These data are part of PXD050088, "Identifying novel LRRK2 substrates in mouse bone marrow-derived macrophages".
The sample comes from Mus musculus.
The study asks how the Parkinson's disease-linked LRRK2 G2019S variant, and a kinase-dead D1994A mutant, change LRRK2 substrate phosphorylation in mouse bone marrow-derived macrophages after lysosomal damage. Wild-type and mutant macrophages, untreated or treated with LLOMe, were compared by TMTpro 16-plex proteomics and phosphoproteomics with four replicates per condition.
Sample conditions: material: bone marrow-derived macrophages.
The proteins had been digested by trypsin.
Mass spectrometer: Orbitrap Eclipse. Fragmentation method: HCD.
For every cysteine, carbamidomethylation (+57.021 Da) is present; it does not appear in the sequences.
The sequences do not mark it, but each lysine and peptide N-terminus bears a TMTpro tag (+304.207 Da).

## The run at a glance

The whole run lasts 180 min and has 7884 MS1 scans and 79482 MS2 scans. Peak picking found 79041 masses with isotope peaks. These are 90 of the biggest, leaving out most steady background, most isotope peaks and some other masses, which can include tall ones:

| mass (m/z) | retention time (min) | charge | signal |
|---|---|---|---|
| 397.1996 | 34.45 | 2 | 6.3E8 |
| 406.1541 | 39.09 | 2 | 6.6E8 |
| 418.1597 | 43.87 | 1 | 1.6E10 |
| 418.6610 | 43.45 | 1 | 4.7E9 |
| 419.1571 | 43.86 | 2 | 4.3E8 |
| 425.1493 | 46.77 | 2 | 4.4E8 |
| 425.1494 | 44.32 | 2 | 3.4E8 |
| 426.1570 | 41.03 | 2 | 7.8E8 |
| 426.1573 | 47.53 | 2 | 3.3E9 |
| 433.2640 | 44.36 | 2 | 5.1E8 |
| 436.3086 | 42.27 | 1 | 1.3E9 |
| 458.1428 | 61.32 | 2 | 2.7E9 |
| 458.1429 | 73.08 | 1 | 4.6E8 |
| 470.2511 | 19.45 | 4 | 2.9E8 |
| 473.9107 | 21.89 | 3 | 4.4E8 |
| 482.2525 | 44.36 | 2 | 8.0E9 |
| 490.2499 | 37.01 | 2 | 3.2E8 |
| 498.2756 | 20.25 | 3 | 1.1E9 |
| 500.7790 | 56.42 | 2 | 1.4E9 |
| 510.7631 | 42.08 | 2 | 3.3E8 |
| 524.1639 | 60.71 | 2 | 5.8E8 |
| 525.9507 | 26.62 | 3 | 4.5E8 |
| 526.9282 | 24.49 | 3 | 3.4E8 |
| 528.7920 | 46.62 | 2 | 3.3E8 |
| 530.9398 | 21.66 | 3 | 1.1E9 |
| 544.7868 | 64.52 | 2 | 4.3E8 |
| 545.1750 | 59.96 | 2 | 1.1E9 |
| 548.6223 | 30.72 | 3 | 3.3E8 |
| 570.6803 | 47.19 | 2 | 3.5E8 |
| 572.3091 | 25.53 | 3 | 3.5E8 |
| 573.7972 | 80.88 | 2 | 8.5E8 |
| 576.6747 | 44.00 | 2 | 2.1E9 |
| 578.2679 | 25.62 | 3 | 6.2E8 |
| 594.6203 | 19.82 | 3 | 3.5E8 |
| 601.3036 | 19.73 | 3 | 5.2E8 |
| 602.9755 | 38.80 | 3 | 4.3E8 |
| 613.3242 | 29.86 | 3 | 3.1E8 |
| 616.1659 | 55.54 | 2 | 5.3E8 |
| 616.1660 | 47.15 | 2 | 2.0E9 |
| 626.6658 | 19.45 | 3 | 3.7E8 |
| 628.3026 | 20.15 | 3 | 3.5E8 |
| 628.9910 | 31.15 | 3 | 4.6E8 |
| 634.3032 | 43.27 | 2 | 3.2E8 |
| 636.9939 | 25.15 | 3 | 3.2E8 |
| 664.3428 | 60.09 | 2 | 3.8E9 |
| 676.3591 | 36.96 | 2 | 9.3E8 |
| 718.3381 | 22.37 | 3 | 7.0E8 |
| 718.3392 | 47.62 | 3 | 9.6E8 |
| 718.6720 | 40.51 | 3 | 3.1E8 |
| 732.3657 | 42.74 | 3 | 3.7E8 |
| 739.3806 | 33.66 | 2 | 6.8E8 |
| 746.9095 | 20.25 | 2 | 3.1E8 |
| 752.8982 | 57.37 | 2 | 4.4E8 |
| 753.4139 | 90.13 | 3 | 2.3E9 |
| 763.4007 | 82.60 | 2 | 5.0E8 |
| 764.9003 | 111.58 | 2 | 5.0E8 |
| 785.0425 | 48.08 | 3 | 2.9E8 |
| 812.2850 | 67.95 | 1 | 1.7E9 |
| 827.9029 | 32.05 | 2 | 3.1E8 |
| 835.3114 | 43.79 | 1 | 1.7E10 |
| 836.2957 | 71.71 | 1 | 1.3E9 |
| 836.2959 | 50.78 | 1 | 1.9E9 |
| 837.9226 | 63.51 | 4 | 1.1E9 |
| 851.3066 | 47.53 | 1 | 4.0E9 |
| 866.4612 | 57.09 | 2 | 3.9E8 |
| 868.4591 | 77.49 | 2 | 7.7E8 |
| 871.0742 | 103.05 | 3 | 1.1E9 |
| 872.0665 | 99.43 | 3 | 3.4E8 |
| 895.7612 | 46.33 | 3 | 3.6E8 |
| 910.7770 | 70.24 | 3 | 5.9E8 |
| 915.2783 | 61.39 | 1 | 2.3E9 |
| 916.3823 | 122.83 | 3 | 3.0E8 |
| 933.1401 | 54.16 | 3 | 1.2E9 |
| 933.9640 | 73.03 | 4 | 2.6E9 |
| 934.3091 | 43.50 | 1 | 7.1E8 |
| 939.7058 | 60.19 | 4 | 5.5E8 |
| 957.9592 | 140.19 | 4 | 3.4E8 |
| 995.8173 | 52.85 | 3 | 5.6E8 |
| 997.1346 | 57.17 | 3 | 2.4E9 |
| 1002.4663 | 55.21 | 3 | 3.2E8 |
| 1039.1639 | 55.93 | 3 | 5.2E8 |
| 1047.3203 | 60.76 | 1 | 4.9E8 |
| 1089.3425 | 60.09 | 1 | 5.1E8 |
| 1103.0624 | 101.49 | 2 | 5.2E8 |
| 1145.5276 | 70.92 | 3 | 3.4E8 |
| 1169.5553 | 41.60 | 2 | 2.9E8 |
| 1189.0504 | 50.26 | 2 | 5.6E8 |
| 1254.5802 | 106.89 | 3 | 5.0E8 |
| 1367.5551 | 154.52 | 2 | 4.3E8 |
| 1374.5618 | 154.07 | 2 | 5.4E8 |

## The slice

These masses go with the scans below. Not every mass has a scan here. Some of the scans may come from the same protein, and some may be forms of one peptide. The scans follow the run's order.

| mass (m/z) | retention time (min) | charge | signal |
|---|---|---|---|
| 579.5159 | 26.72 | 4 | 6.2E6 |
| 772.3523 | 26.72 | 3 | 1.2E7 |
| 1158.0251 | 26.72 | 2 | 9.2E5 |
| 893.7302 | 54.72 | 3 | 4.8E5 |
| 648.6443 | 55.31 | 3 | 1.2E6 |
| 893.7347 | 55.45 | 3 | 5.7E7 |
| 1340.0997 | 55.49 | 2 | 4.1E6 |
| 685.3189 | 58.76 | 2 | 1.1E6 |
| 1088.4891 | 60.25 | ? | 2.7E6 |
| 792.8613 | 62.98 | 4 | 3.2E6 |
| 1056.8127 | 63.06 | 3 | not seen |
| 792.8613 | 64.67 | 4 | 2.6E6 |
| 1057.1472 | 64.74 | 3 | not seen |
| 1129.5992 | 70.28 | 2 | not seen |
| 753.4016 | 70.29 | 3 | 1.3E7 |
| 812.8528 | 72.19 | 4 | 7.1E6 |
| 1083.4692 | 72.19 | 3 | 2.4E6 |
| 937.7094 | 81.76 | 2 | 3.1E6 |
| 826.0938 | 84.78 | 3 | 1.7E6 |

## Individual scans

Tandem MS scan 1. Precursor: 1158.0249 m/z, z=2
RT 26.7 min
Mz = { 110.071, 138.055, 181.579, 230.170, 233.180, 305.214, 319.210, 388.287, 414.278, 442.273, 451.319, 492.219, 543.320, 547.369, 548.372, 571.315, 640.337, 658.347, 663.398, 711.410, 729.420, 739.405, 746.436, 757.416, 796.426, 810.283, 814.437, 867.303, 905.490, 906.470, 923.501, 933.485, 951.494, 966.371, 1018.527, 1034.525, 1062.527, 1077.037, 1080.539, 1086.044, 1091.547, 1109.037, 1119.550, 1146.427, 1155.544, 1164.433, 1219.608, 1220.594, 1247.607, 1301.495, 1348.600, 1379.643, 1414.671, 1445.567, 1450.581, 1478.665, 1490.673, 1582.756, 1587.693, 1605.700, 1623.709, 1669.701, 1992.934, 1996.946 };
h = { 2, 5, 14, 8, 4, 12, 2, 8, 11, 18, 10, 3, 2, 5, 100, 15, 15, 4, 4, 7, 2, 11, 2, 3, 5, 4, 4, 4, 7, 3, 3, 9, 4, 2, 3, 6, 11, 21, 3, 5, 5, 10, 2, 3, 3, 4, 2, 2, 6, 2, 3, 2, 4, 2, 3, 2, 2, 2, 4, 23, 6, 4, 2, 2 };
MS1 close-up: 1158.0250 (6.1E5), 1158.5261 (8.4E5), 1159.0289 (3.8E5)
Fragment ions: 451.319: y1, 548.372: y2, 663.398: y3, 1155.544: y7, 1478.665: y10, 442.273: b1, 571.315: b2, 746.436: y4-CH4SO, 906.470: y5-CH4SO, 1034.525: y6-CH4SO, 1091.547: y7-CH4SO, 1220.594: y8-CH4SO, 1414.671: y10-CH4SO, 640.337: b3-H3PO4, 739.405: b4-H3PO4, 796.426: b5-H3PO4, 933.485: b6-H3PO4, 1062.527: b7-H3PO4, 1119.550: b8-H3PO4, 1247.607: b9-H3PO4, 1669.701: b12-H3PO4, 414.278: a1, 543.320: a2, 1109.037: parent-H3PO4²⁺, 110.071: H immonium, 305.214: intact tag
Peptide call: HES[Phospho]VGHEGQCM[Oxidation]DPK
Match confidence: 0.99
Source protein: Paired immunoglobulin-like type 2 receptor alpha (Pilra, Q2YFS3)

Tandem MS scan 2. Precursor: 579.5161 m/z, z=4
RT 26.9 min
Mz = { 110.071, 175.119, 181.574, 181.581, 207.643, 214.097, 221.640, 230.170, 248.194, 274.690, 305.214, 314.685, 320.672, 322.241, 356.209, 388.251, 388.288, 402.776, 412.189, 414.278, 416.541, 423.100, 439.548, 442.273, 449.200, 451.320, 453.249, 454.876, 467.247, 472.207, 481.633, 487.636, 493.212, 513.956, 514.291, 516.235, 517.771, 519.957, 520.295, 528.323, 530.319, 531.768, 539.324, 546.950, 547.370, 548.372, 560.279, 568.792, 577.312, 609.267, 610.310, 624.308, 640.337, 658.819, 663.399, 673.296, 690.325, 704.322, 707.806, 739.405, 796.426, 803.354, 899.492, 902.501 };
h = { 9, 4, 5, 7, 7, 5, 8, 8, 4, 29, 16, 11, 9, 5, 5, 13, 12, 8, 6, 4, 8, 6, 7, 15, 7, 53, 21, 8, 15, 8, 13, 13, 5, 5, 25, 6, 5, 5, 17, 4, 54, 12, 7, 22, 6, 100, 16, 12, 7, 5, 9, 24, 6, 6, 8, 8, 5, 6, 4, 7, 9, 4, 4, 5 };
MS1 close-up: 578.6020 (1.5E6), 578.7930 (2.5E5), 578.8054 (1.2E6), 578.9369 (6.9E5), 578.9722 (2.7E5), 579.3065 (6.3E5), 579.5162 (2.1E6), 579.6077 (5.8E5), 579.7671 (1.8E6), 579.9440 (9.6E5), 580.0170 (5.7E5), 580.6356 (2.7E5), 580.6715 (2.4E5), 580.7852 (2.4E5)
The same neutral mass as scan 1, at another charge and at about the same time. Recurring here: that scan's b1, y1, y2 and y3.
Fragment ions: 451.320: y1, 548.372: y2, 274.690: y2²⁺, 663.399: y3, 442.273: b1, 221.640: b1²⁺, 516.235: b6²⁺, 609.267: b8²⁺, 673.296: b9²⁺, 449.200: b9³⁺, 640.337: b3-H3PO4, 320.672: b3-H3PO4²⁺, 739.405: b4-H3PO4, 796.426: b5-H3PO4, 467.247: b6-H3PO4²⁺, 531.768: b7-H3PO4²⁺, 560.279: b8-H3PO4²⁺, 624.308: b9-H3PO4²⁺, 704.322: b10-H3PO4²⁺, 414.278: a1, 423.100: internal CM[Oxidation]D, 110.071: H immonium, 305.214: intact tag
Peptide call: HES[Phospho]VGHEGQCM[Oxidation]DPK
Match confidence: 0.99
Source protein: Paired immunoglobulin-like type 2 receptor alpha (Pilra, Q2YFS3)

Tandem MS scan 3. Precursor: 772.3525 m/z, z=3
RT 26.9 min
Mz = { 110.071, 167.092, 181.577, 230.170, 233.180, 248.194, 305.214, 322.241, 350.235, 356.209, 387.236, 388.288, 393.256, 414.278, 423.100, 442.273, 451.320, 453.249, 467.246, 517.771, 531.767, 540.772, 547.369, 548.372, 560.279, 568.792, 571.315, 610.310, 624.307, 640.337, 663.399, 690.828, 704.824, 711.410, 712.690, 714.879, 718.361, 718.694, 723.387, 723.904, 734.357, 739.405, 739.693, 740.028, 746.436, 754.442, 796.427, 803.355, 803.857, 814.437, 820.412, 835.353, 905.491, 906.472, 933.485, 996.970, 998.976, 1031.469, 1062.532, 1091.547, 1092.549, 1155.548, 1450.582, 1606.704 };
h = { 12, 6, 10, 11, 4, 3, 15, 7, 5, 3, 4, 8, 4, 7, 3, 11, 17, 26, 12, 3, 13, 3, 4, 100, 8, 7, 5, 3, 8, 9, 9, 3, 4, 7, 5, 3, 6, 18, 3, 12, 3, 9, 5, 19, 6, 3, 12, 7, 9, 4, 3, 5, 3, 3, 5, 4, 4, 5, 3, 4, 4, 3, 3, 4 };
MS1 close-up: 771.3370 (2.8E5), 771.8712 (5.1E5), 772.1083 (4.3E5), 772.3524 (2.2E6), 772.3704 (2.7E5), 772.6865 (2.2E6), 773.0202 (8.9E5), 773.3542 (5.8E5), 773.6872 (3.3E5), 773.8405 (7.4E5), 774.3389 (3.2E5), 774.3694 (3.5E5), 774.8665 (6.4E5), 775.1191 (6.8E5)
Same neutral mass as scan 2, in a different charge state and at about the same time. Shared peaks include scan 2's b1, y1, y2 and y3.
Fragment ions: 451.320: y1, 548.372: y2, 663.399: y3, 1155.548: y7, 442.273: b1, 571.315: b2, 1031.469: b6, 746.436: y4-CH4SO, 906.472: y5-CH4SO, 1091.547: y7-CH4SO, 640.337: b3-H3PO4, 739.405: b4-H3PO4, 796.427: b5-H3PO4, 933.485: b6-H3PO4, 467.246: b6-H3PO4²⁺, 1062.532: b7-H3PO4, 531.767: b7-H3PO4²⁺, 560.279: b8-H3PO4²⁺, 624.307: b9-H3PO4²⁺, 835.353: b12-H3PO4²⁺, 414.278: a1, 739.693: parent-H3PO4³⁺, 423.100: internal CM[Oxidation]D, 110.071: H immonium, 305.214: intact tag, 1092.549: y7-CH4SO+i
Peptide call: HES[Phospho]VGHEGQCM[Oxidation]DPK
Match confidence: 0.99
Source protein: Paired immunoglobulin-like type 2 receptor alpha (Pilra, Q2YFS3)

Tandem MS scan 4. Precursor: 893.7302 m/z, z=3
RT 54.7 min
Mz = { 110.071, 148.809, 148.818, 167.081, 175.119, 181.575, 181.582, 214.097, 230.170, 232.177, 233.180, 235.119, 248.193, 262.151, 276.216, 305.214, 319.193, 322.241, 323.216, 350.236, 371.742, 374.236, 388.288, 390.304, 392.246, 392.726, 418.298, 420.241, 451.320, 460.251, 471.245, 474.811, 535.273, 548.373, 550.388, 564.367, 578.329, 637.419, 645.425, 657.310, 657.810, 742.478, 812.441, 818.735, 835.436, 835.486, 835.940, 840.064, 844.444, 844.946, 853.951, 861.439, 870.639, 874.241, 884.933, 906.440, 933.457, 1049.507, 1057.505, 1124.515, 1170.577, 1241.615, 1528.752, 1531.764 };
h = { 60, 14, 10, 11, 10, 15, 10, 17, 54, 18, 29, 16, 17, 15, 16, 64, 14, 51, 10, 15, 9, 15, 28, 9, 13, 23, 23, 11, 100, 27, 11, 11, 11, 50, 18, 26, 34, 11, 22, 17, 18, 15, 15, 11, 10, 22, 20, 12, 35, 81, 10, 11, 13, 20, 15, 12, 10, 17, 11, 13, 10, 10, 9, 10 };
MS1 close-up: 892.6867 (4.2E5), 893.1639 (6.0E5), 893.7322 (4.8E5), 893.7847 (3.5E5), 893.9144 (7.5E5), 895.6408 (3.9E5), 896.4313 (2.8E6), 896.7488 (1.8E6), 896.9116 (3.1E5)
Fragment ions: 451.320: y1, 550.388: y2, 637.419: y3, 933.457: y5, 418.298: b1, 578.329: b2, 812.441: b4, 471.245: b5²⁺, 535.273: b6²⁺, 657.310: b8²⁺, 835.486: y5-H3PO4, 390.304: a1, 110.071: H immonium, 305.214: intact tag, 657.810: b8²⁺+i
Peptide call: LCPHEQEDADCSS[Phospho]ESVK
Match confidence: 0.85
Runners-up: LCPHEQEDADCSSES[Phospho]VK, probability 0.10
Localization is not certain.
Source protein: Macrophage scavenger receptor types I and II (Msr1, P30204)

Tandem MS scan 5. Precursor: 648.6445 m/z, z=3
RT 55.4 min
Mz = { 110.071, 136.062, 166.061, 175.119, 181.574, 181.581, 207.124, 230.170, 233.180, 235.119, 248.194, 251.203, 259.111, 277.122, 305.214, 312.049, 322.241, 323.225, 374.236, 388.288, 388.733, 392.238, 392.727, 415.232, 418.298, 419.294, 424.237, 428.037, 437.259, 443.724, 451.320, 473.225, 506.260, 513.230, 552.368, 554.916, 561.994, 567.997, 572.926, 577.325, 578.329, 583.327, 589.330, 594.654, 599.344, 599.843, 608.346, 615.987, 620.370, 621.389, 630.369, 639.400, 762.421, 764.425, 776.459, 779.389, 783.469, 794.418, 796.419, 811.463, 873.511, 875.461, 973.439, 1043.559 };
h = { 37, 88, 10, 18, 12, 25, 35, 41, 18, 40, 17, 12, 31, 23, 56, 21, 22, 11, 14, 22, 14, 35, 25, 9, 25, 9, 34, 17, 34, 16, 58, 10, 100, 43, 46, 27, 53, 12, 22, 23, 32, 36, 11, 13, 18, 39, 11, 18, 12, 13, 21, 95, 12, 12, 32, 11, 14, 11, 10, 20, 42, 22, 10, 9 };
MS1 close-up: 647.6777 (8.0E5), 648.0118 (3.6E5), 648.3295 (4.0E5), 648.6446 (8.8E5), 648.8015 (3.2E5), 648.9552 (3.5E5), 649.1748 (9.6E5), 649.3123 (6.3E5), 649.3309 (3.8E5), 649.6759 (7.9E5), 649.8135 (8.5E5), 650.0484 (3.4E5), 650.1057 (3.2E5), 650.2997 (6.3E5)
Fragment ions: 451.320: y1, 552.368: y2, 639.400: y3, 776.459: y4, 388.733: y4²⁺, 873.511: y5, 437.259: y5²⁺, 621.389: y3-H2O, 973.439: b6-H3PO4, 615.987: parent-H3PO4³⁺, 110.071: H immonium, 305.214: intact tag
Peptide call: SM[Oxidation]T[Phospho]AS[Phospho]LPHSTK
Match confidence: 0.55
Runners-up: S[Phospho]M[Oxidation]TAS[Phospho]LPHSTK, probability 0.30; S[Phospho]M[Oxidation]T[Phospho]ASLPHSTK, probability 0.15
Localization is not certain.
Source protein: Macrophage scavenger receptor types I and II (Msr1, P30204)

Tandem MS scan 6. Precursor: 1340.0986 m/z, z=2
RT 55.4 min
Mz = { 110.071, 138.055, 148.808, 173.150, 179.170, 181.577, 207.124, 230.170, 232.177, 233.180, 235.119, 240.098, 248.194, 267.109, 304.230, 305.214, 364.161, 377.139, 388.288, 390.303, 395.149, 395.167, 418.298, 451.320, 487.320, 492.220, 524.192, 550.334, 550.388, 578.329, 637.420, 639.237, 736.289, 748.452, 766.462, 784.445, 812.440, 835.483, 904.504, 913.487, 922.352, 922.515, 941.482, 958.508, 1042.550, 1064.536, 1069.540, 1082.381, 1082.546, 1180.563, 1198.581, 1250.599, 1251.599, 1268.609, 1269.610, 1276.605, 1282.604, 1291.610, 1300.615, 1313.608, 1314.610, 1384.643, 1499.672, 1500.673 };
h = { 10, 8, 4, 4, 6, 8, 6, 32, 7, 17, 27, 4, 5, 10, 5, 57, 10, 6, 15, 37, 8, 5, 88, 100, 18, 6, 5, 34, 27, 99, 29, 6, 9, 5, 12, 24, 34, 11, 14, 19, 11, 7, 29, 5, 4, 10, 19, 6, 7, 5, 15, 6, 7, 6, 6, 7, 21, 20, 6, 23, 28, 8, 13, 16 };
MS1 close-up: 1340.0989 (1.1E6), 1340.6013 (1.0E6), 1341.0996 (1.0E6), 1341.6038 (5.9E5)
The same neutral mass as scan 4, in a different charge state. The peaks in common include scan 4's b1, b2, b4, y1, y2 and y3.
Fragment ions: 451.320: y1, 550.388: y2, 637.420: y3, 766.462: y4, 418.298: b1, 578.329: b2, 812.440: b4, 941.482: b5, 1069.540: b6, 1198.581: b7, 1313.608: b8, 1384.643: b9, 1499.672: b10, 748.452: y4-H2O, 835.483: y5-H3PO4, 922.515: y6-H3PO4, 1082.546: y7-H3PO4, 1268.609: y9-H3PO4, 1180.563: b7-H2O, 390.303: a1, 550.334: a2, 784.445: a4, 913.487: a5, 207.124: internal PH-CO, 235.119: internal PH, 267.109: internal HE, 364.161: internal PHE, 395.149: internal CPH, 395.167: internal HEQ, 492.220: internal PHEQ, 524.192: internal CPHE, 736.289: internal PHEQED, 110.071: H immonium, 305.214: intact tag, 1269.610: y9-H3PO4+i, 1314.610: b8+i, 1500.673: b10+i
Peptide call: LCPHEQEDADCSS[Phospho]ESVK
Match confidence: 0.85
Runners-up: LCPHEQEDADCS[Phospho]SESVK, probability 0.10
Localization is not certain.
Source protein: Macrophage scavenger receptor types I and II (Msr1, P30204)

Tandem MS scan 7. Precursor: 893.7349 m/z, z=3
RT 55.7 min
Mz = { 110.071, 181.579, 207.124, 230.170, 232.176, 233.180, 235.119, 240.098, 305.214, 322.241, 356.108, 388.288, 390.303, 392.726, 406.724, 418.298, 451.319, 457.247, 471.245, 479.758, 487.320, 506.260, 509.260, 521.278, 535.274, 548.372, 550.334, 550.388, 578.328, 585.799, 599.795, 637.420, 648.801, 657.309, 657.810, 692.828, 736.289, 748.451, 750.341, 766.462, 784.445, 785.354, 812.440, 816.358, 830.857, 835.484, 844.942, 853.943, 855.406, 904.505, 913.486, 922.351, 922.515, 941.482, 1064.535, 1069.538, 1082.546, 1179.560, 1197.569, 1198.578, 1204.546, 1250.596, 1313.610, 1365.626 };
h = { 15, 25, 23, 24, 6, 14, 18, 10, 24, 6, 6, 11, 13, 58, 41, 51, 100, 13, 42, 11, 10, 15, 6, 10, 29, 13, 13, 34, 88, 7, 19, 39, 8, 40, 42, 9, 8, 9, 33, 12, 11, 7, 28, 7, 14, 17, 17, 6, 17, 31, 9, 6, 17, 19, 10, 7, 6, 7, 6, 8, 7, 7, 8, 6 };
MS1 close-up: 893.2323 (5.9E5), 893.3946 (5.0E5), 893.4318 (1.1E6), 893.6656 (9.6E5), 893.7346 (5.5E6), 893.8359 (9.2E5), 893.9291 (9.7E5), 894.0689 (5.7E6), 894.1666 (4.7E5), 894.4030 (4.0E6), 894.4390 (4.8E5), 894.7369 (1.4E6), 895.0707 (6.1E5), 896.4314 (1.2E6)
Same neutral mass as scan 6, at another charge and at about the same time. The peaks in common include that scan's b5, b6, b7, b8, y1, y2, y3 and y4.
Fragment ions: 451.319: y1, 550.388: y2, 637.420: y3, 766.462: y4, 418.298: b1, 578.328: b2, 812.440: b4, 406.724: b4²⁺, 941.482: b5, 471.245: b5²⁺, 1069.538: b6, 535.274: b6²⁺, 1198.578: b7, 599.795: b7²⁺, 1313.610: b8, 657.309: b8²⁺, 692.828: b9²⁺, 750.341: b10²⁺, 748.451: y4-H2O, 835.484: y5-H3PO4, 922.515: y6-H3PO4, 1082.546: y7-H3PO4, 1197.569: y8-H3PO4, 648.801: b8-NH3²⁺, 390.303: a1, 550.334: a2, 784.445: a4, 913.486: a5, 207.124: internal PH-CO, 235.119: internal PH, 736.289: internal PHEQED, 110.071: H immonium, 305.214: intact tag, 657.810: b8²⁺+i
Peptide call: LCPHEQEDADCSS[Phospho]ESVK
Match confidence: 0.90
Runners-up: LCPHEQEDADCS[Phospho]SESVK, probability 0.05
Localization is not certain.
Source protein: Macrophage scavenger receptor types I and II (Msr1, P30204)

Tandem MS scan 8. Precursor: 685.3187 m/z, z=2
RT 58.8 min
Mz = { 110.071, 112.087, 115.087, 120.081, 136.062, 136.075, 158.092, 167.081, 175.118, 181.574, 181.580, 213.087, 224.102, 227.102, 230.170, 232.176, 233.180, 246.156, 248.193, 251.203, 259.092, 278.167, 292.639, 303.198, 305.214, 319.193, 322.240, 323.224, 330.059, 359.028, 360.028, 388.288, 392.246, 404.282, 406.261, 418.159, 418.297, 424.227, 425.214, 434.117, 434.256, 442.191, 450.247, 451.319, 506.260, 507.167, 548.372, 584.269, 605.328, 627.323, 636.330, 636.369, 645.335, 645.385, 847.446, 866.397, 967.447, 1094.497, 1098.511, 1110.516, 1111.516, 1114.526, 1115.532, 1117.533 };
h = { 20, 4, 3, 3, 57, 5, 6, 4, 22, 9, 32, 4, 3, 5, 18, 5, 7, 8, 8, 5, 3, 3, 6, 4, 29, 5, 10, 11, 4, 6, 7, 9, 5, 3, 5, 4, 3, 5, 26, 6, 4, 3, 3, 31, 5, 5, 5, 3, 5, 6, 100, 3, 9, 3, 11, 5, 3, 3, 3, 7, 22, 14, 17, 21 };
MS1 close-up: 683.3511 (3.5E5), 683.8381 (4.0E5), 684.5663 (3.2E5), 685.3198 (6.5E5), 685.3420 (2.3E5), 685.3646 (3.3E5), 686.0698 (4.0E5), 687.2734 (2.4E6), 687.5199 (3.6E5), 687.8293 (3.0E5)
Fragment ions: 175.118: y1, 425.214: y3, 406.261: b1, 158.092: y1-NH3, 866.397: y8-H3PO4, 645.385: b4-H3PO4, 847.446: b6-H3PO4, 636.330: parent-H3PO4²⁺, 112.087: R-NH3 immonium, 136.075: Y immonium, 305.214: intact tag
Peptide call: TGS[Phospho]LSDYSR
Match confidence: 0.55
Runners-up: TGSLS[Phospho]DYSR, probability 0.40
Localization is not certain.
Source protein: Krueppel-like factor 13 (Klf13, Q9JJZ6)

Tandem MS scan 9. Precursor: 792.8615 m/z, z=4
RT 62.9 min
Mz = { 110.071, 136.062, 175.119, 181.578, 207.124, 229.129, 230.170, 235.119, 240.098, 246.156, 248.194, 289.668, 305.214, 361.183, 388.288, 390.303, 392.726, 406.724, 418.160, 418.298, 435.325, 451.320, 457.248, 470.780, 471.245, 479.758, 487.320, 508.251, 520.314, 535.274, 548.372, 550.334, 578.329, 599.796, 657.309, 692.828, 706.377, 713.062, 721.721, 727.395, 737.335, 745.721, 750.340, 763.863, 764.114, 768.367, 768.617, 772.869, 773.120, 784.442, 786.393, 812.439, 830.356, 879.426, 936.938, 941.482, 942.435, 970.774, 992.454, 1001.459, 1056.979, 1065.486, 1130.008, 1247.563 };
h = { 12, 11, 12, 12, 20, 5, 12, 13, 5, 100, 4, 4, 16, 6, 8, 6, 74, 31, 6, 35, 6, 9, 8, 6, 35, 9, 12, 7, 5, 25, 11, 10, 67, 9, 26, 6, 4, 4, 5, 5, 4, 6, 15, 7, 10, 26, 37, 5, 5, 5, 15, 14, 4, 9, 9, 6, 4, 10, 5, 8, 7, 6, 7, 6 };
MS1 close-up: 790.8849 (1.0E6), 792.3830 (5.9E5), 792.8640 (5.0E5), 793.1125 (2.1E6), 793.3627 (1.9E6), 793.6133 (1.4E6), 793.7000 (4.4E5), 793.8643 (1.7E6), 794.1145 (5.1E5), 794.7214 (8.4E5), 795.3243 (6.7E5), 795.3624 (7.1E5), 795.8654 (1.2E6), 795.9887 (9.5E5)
Fragment ions: 175.119: y1, 246.156: y2, 361.183: y3, 508.251: y4, 470.780: y5²⁺, 520.314: y6²⁺, 418.298: b1, 578.329: b2, 812.439: b4, 406.724: b4²⁺, 941.482: b5, 471.245: b5²⁺, 535.274: b6²⁺, 599.796: b7²⁺, 657.309: b8²⁺, 692.828: b9²⁺, 750.340: b10²⁺, 830.356: b11²⁺, 229.129: y2-NH3, 706.377: y10-H3PO4²⁺, 786.393: y11-H3PO4²⁺, 879.426: y13-H3PO4²⁺, 936.938: y14-H3PO4²⁺, 1001.459: y15-H3PO4²⁺, 1065.486: y16-H3PO4²⁺, 1130.008: y17-H3PO4²⁺, 390.303: a1, 550.334: a2, 784.442: a4, 768.367: parent-H3PO4⁴⁺, 207.124: internal PH-CO, 235.119: internal PH, 110.071: H immonium, 305.214: intact tag, 768.617: parent-H3PO4⁴⁺+i
Peptide call: LCPHEQEDADCSSES[Phospho]VKFDAR
Match confidence: 0.45
Runners-up: LCPHEQEDADCSS[Phospho]ESVKFDAR, probability 0.30; LCPHEQEDADCS[Phospho]SESVKFDAR, probability 0.25
Localization is not certain.
Source protein: Macrophage scavenger receptor types I and II (Msr1, P30204)

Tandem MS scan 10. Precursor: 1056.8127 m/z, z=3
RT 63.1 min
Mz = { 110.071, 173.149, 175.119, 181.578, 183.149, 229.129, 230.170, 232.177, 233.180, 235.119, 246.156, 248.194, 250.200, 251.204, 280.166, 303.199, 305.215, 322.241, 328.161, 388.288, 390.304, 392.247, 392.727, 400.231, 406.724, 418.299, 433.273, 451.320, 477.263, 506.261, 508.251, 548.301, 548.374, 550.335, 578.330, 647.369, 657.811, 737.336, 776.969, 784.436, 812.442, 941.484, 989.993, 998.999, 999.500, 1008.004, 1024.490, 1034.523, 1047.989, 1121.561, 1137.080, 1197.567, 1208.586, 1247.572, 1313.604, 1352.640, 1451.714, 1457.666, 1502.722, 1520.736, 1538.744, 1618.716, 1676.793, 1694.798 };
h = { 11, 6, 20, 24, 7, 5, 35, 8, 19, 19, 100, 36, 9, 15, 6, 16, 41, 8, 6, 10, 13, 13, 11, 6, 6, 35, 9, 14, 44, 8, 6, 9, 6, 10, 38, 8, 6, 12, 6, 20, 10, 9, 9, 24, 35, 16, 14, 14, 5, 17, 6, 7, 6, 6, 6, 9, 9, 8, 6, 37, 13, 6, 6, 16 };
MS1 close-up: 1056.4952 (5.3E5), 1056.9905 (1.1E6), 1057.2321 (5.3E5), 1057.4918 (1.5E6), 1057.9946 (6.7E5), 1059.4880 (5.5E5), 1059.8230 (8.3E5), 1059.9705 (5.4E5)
Fragment ions: 175.119: y1, 246.156: y2, 508.251: y4, 418.299: b1, 578.330: b2, 812.442: b4, 406.724: b4²⁺, 941.484: b5, 1313.604: b8, 229.129: y2-NH3, 390.304: a1, 550.335: a2, 110.071: H immonium, 305.215: intact tag
Peptide call: LCPHEQEDADCSSES[Phospho]VKFDAR
Match confidence: 0.35
Runners-up: LCPHEQEDADCSS[Phospho]ESVKFDAR, probability 0.30; LCPHEQEDADCS[Phospho]SESVKFDAR, probability 0.25
Localization is not certain.
Source protein: Macrophage scavenger receptor types I and II (Msr1, P30204)

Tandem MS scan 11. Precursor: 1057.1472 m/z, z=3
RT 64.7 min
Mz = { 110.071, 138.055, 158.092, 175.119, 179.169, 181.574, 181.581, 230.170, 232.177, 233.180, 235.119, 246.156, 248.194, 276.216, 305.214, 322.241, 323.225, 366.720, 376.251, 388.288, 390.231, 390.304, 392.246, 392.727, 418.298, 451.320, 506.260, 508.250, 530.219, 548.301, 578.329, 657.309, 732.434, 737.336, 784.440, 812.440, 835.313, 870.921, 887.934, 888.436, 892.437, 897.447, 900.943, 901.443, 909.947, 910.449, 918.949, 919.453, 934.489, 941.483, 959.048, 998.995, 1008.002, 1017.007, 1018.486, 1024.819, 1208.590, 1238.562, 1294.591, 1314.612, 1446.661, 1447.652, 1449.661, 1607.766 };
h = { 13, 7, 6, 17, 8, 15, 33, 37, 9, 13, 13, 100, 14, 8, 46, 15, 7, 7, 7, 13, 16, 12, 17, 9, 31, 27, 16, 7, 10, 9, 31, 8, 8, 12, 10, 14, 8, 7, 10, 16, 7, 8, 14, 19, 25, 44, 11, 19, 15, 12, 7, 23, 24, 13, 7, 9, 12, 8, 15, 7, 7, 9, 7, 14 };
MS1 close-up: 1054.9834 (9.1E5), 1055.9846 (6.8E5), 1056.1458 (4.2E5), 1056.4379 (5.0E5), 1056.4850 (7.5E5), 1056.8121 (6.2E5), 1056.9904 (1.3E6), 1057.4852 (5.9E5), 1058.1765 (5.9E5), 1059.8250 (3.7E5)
Fragment ions: 175.119: y1, 246.156: y2, 508.250: y4, 418.298: b1, 578.329: b2, 812.440: b4, 941.483: b5, 657.309: b8²⁺, 158.092: y1-NH3, 390.304: a1, 784.440: a4, 110.071: H immonium, 305.214: intact tag
Peptide call: LCPHEQEDADCSSES[Phospho]VKFDAR picked at isotope +1
Match confidence: 0.30
Runners-up: LCPHEQEDADCSS[Phospho]ESVKFDAR picked at isotope +1, probability 0.30; LCPHEQEDADCS[Phospho]SESVKFDAR picked at isotope +1, probability 0.30
Localization is not certain.
Source protein: Macrophage scavenger receptor types I and II (Msr1, P30204)

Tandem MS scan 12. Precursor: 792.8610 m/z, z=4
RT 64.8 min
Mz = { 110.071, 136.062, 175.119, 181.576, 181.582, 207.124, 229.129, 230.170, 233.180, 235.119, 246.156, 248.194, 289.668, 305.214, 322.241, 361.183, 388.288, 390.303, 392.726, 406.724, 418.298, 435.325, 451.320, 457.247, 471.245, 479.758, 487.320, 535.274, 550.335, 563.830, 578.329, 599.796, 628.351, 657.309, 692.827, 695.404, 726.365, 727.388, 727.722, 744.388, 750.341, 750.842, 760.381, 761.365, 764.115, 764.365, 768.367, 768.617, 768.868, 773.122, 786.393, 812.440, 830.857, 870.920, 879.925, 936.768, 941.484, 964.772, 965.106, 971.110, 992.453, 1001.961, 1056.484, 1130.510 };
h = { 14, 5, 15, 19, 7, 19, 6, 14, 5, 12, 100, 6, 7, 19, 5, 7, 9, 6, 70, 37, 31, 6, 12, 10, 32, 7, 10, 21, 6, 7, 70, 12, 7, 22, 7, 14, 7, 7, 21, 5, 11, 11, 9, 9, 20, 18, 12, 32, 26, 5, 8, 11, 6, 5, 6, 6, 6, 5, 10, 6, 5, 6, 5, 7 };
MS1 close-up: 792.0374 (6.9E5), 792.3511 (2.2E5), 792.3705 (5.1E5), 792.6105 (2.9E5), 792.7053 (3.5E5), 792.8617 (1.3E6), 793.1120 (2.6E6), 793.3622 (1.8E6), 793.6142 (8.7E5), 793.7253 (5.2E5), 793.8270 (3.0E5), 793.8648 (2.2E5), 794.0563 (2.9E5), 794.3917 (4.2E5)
Against scan 7, the neutral mass is about 489.23 Da heavier. Recurring here: scan 7's b4²⁺, b5, b5²⁺, b6²⁺, b7²⁺, b8²⁺, b9²⁺ and b10²⁺.
Fragment ions: 175.119: y1, 246.156: y2, 361.183: y3, 563.830: y7²⁺, 628.351: y8²⁺, 418.298: b1, 578.329: b2, 812.440: b4, 406.724: b4²⁺, 941.484: b5, 471.245: b5²⁺, 535.274: b6²⁺, 599.796: b7²⁺, 657.309: b8²⁺, 692.827: b9²⁺, 750.341: b10²⁺, 229.129: y2-NH3, 786.393: y11-H3PO4²⁺, 390.303: a1, 550.335: a2, 768.367: parent-H3PO4⁴⁺, 207.124: internal PH-CO, 235.119: internal PH, 695.404: internal KFD, 110.071: H immonium, 305.214: intact tag, 750.842: b10²⁺+i, 768.617: parent-H3PO4⁴⁺+i, 768.868: parent-H3PO4⁴⁺+2i
Peptide call: LCPHEQEDADCSS[Phospho]ESVKFDAR
Match confidence: 0.55
Runners-up: LCPHEQEDADCS[Phospho]SESVKFDAR, probability 0.40
Localization is not certain.
Source protein: Macrophage scavenger receptor types I and II (Msr1, P30204)

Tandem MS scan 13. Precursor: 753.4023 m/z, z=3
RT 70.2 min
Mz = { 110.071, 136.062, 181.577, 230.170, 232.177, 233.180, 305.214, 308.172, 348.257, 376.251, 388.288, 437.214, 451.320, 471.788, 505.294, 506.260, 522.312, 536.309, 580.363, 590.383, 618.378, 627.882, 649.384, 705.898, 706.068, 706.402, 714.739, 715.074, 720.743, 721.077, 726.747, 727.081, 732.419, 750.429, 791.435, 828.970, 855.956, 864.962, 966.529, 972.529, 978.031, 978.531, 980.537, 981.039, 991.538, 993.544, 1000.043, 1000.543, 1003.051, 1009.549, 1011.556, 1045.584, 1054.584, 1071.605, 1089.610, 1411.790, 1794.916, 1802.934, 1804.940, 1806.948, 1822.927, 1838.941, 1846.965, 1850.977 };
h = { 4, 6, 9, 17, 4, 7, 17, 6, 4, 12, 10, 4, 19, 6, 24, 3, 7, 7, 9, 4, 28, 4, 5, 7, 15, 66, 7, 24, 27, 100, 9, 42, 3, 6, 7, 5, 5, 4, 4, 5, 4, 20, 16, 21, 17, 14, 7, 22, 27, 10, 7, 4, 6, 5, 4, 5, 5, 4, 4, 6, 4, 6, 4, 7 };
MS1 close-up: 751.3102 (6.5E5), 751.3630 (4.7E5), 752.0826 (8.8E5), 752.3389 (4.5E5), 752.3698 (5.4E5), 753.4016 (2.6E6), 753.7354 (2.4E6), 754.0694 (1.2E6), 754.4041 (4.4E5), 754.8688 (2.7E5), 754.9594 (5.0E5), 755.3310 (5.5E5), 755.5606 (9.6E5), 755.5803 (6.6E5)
Fragment ions: 451.320: y1, 580.363: y2, 376.251: b1, 505.294: b2, 618.378: b3, 471.788: b6²⁺, 1071.605: b7, 536.309: b7²⁺, 705.898: b10²⁺, 649.384: y3-H3PO4, 750.429: y4-H3PO4, 1089.610: y7-H3PO4, 1054.584: b7-NH3, 348.257: a1, 590.383: a3, 720.743: parent-H3PO4³⁺, 305.214: intact tag
Peptide call: AEIPAREPLETS[Phospho]EK
Match confidence: 0.90
Runners-up: AEIPAREPLET[Phospho]SEK, probability 0.10
Localization is not certain.
Source protein: Paired immunoglobulin-like type 2 receptor alpha (Pilra, Q2YFS3)

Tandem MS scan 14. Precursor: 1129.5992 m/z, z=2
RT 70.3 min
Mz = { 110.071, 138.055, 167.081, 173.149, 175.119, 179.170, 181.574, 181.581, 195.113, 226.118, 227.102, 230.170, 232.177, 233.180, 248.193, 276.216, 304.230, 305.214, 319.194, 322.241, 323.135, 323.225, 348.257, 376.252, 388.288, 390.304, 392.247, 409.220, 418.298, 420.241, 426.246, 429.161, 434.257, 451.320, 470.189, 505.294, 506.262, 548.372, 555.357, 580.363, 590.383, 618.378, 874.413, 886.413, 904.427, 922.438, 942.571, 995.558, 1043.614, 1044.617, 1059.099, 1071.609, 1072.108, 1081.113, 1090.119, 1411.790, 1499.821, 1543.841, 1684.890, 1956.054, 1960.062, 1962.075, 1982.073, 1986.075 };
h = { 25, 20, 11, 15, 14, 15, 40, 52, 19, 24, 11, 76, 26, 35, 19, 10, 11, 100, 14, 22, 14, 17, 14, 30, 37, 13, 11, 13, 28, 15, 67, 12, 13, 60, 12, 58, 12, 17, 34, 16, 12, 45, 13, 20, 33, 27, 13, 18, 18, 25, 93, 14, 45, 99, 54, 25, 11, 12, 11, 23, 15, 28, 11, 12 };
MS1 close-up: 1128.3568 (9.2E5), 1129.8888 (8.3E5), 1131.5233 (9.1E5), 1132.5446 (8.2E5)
Same neutral mass as scan 13, at another charge and at about the same time. The peaks in common include scan 13's b1, b2, b3, b7, y1 and y2.
Fragment ions: 451.320: y1, 580.363: y2, 376.252: b1, 505.294: b2, 618.378: b3, 942.571: b6, 1071.609: b7, 348.257: a1, 590.383: a3, 1043.614: a7, 305.214: intact tag
Peptide call: AEIPAREPLETS[Phospho]EK
Match confidence: 0.50
Runners-up: AEIPAREPLET[Phospho]SEK, probability 0.45
Localization is not certain.
Source protein: Paired immunoglobulin-like type 2 receptor alpha (Pilra, Q2YFS3)

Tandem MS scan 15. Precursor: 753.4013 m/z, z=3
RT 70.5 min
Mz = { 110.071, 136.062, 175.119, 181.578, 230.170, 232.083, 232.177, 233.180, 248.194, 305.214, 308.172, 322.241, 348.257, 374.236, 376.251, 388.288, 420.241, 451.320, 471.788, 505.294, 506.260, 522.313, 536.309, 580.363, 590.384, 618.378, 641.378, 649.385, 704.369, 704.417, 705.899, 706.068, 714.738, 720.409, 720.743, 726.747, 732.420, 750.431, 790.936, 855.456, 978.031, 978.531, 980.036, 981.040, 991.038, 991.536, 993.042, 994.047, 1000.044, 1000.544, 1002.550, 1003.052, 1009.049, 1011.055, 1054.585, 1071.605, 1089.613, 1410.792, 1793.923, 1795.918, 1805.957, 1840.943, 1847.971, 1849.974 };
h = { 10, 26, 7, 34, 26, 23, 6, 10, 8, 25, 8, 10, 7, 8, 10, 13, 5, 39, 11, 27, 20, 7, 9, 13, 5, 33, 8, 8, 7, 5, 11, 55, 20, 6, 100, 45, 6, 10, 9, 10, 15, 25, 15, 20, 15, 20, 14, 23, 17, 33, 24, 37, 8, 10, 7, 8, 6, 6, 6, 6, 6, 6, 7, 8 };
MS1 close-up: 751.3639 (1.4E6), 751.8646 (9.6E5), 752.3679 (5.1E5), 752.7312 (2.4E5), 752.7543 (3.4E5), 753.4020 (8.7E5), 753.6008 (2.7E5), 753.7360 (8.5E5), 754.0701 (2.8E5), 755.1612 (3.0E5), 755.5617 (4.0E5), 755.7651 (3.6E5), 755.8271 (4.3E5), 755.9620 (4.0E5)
Same precursor as scan 13 and at about the same time. Recurring here: scan 13's b2, b3, b6²⁺, b7, b7²⁺, b10²⁺, y1 and y2.
Fragment ions: 451.320: y1, 580.363: y2, 376.251: b1, 505.294: b2, 618.378: b3, 471.788: b6²⁺, 1071.605: b7, 536.309: b7²⁺, 641.378: b9²⁺, 1410.792: b10, 705.899: b10²⁺, 649.385: y3-H3PO4, 750.431: y4-H3PO4, 1089.613: y7-H3PO4, 1054.585: b7-NH3, 790.936: b12-H3PO4²⁺, 855.456: b13-H3PO4²⁺, 348.257: a1, 590.384: a3, 720.743: parent-H3PO4³⁺, 305.214: intact tag
Peptide call: AEIPAREPLETS[Phospho]EK
Match confidence: 0.90
Runners-up: AEIPAREPLET[Phospho]SEK, probability 0.10
Localization is not certain.
Source protein: Paired immunoglobulin-like type 2 receptor alpha (Pilra, Q2YFS3)

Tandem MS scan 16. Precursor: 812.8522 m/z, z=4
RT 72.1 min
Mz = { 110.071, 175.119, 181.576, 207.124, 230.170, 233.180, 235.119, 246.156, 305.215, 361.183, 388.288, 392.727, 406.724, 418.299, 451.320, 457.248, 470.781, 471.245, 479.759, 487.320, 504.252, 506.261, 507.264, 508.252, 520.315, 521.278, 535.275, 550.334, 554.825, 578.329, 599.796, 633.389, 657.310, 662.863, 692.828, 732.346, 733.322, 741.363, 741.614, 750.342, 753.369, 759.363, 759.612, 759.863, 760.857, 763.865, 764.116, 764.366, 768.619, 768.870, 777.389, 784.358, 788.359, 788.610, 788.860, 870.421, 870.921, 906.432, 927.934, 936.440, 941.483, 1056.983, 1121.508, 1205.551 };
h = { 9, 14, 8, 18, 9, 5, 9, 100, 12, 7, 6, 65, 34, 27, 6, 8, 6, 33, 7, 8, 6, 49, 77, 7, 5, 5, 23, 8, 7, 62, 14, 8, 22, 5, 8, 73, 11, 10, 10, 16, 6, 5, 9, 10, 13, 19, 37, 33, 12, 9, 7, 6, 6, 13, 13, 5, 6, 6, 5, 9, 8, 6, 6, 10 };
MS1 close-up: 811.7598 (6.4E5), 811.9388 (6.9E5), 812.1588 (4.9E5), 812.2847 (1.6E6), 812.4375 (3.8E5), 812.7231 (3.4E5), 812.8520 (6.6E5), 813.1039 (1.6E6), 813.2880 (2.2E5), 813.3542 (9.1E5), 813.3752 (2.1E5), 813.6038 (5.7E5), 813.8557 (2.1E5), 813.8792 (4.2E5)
Compared with scan 7, this peptide measures about 569.20 Da heavier. Recurring here: that scan's b4²⁺, b5, b5²⁺, b6²⁺, b7²⁺, b8²⁺, b9²⁺ and b10²⁺.
Fragment ions: 175.119: y1, 246.156: y2, 361.183: y3, 508.252: y4, 470.781: y5²⁺, 520.315: y6²⁺, 418.299: b1, 578.329: b2, 406.724: b4²⁺, 941.483: b5, 471.245: b5²⁺, 535.275: b6²⁺, 599.796: b7²⁺, 657.310: b8²⁺, 692.828: b9²⁺, 750.342: b10²⁺, 554.825: y7-H3PO4²⁺, 662.863: y9-H3PO4²⁺, 550.334: a2, 788.359: parent-H3PO4⁴⁺, 110.071: H immonium, 305.215: intact tag, 788.610: parent-H3PO4⁴⁺+i, 788.860: parent-H3PO4⁴⁺+2i
Peptide call: LCPHEQEDADCS[Phospho]SES[Phospho]VKFDAR
Match confidence: 0.75
Runners-up: LCPHEQEDADCSS[Phospho]ES[Phospho]VKFDAR, probability 0.15; LCPHEQEDADCS[Phospho]S[Phospho]ESVKFDAR, probability 0.10
Localization is not certain.
Source protein: Macrophage scavenger receptor types I and II (Msr1, P30204)

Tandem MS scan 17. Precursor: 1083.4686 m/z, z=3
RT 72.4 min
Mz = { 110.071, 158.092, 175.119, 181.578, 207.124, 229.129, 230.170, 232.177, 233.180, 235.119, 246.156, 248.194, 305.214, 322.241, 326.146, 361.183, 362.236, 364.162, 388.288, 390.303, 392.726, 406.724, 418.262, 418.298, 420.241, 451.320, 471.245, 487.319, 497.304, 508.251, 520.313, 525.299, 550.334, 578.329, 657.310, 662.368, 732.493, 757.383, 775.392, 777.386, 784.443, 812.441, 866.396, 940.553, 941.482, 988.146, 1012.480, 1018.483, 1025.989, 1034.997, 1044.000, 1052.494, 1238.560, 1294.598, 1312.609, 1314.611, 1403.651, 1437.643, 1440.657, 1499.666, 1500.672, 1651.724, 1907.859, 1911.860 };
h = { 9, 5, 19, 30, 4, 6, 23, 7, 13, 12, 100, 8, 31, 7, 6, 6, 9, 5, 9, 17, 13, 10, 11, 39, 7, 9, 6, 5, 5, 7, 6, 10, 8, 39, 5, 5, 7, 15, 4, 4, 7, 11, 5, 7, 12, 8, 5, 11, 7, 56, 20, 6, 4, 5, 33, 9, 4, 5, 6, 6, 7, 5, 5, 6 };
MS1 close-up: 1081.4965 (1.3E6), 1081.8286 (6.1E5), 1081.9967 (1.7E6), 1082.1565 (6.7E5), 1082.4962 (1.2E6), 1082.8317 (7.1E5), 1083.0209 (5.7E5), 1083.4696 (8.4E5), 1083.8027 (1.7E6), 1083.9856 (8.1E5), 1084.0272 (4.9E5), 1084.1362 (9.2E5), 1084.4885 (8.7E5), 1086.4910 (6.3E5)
Fragment ions: 175.119: y1, 246.156: y2, 361.183: y3, 508.251: y4, 940.553: y5, 520.313: y6²⁺, 418.298: b1, 578.329: b2, 812.441: b4, 406.724: b4²⁺, 941.482: b5, 471.245: b5²⁺, 657.310: b8²⁺, 1499.666: b10, 158.092: y1-NH3, 229.129: y2-NH3, 390.303: a1, 550.334: a2, 784.443: a4, 207.124: internal PH-CO, 235.119: internal PH, 364.162: internal PHE, 110.071: H immonium, 305.214: intact tag, 1500.672: b10+i
Peptide call: LCPHEQEDADCSS[Phospho]ES[Phospho]VKFDAR
Match confidence: 0.35
Runners-up: LCPHEQEDADCS[Phospho]S[Phospho]ESVKFDAR, probability 0.35; LCPHEQEDADCS[Phospho]SES[Phospho]VKFDAR, probability 0.30
Localization is not certain.
Source protein: Macrophage scavenger receptor types I and II (Msr1, P30204)

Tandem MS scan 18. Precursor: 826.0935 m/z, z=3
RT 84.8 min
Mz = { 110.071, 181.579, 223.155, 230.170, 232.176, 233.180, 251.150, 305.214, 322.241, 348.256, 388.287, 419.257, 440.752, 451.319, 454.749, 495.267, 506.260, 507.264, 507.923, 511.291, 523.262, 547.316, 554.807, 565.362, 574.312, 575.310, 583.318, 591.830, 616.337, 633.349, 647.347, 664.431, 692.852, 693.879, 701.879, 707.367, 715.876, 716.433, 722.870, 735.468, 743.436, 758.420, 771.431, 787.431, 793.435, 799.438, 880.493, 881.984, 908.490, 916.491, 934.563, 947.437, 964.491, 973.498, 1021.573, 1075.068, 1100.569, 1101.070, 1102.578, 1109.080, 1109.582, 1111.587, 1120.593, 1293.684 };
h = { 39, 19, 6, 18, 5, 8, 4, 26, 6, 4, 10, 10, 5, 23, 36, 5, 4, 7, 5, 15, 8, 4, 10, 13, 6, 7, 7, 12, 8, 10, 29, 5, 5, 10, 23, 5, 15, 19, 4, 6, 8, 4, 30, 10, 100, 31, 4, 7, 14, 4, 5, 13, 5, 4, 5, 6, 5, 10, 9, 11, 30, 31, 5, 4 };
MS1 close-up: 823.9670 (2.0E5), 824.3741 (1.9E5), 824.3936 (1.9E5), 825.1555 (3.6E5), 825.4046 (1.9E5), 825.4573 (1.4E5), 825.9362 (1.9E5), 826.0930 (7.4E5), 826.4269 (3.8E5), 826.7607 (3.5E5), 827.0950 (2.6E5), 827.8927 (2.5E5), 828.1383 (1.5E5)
Fragment ions: 451.319: y1, 565.362: y2, 664.431: y3, 735.468: y4, 934.563: y6, 716.433: y10²⁺, 881.984: y13²⁺, 419.257: b1, 547.316: b2, 916.491: y14-H3PO4²⁺, 616.337: b3-H3PO4, 947.437: b6-H3PO4, 722.870: b10-H3PO4²⁺, 964.491: b15-H3PO4²⁺, 793.435: parent-H3PO4³⁺, 305.214: intact tag
Peptide call: NQS[Phospho]SEDILRDAQAVNK
Match confidence: 0.95
Runners-up: NQSS[Phospho]EDILRDAQAVNK, probability 0.05
Localization is not certain.
Source protein: Apoptosis-stimulating of p53 protein 2 (Tp53bp2, Q8CG79)

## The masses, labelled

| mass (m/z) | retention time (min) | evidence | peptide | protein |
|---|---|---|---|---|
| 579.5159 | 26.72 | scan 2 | HES[Phospho]VGHEGQCM[Oxidation]DPK | Pilra |
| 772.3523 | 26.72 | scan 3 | HES[Phospho]VGHEGQCM[Oxidation]DPK | Pilra |
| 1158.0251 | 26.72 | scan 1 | HES[Phospho]VGHEGQCM[Oxidation]DPK | Pilra |
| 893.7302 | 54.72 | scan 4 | LCPHEQEDADCSS[Phospho]ESVK (site uncertain) | Msr1 |
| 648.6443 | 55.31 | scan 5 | SM[Oxidation]T[Phospho]AS[Phospho]LPHSTK (site uncertain) | Msr1 |
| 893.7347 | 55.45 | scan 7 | LCPHEQEDADCSS[Phospho]ESVK (site uncertain) | Msr1 |
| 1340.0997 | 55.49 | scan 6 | LCPHEQEDADCSS[Phospho]ESVK (site uncertain) | Msr1 |
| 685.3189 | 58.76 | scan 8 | TGS[Phospho]LSDYSR (site uncertain) | Klf13 |
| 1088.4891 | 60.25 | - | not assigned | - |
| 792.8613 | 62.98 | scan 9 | LCPHEQEDADCSSES[Phospho]VKFDAR (site uncertain) | Msr1 |
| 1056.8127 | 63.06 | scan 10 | LCPHEQEDADCSSES[Phospho]VKFDAR (site uncertain) | Msr1 |
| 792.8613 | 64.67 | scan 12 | LCPHEQEDADCSS[Phospho]ESVKFDAR (site uncertain) | Msr1 |
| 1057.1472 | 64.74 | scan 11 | LCPHEQEDADCSSES[Phospho]VKFDAR picked at isotope +1 (site uncertain) | Msr1 |
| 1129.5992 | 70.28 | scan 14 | AEIPAREPLETS[Phospho]EK (site uncertain) | Pilra |
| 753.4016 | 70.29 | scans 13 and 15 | AEIPAREPLETS[Phospho]EK (site uncertain) | Pilra |
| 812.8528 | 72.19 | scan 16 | LCPHEQEDADCS[Phospho]SES[Phospho]VKFDAR (site uncertain) | Msr1 |
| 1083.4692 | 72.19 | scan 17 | LCPHEQEDADCSS[Phospho]ES[Phospho]VKFDAR (site uncertain) | Msr1 |
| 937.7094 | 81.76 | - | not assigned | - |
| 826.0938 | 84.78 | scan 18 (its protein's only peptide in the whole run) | NQS[Phospho]SEDILRDAQAVNK (site uncertain) | Tp53bp2 (rests on one peptide) |

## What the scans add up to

- Scans 1, 2, 3, 13, 14 and 15: 2 peptides of Paired immunoglobulin-like type 2 receptor alpha (Pilra, Q2YFS3). These scans cover residues 230-257 of its 302 residues.
- Scans 4, 5, 6, 7, 9, 10, 11, 12, 16 and 17: 3 peptides of Macrophage scavenger receptor types I and II (Msr1, P30204). These scans cover residues 11-42 of its 458 residues.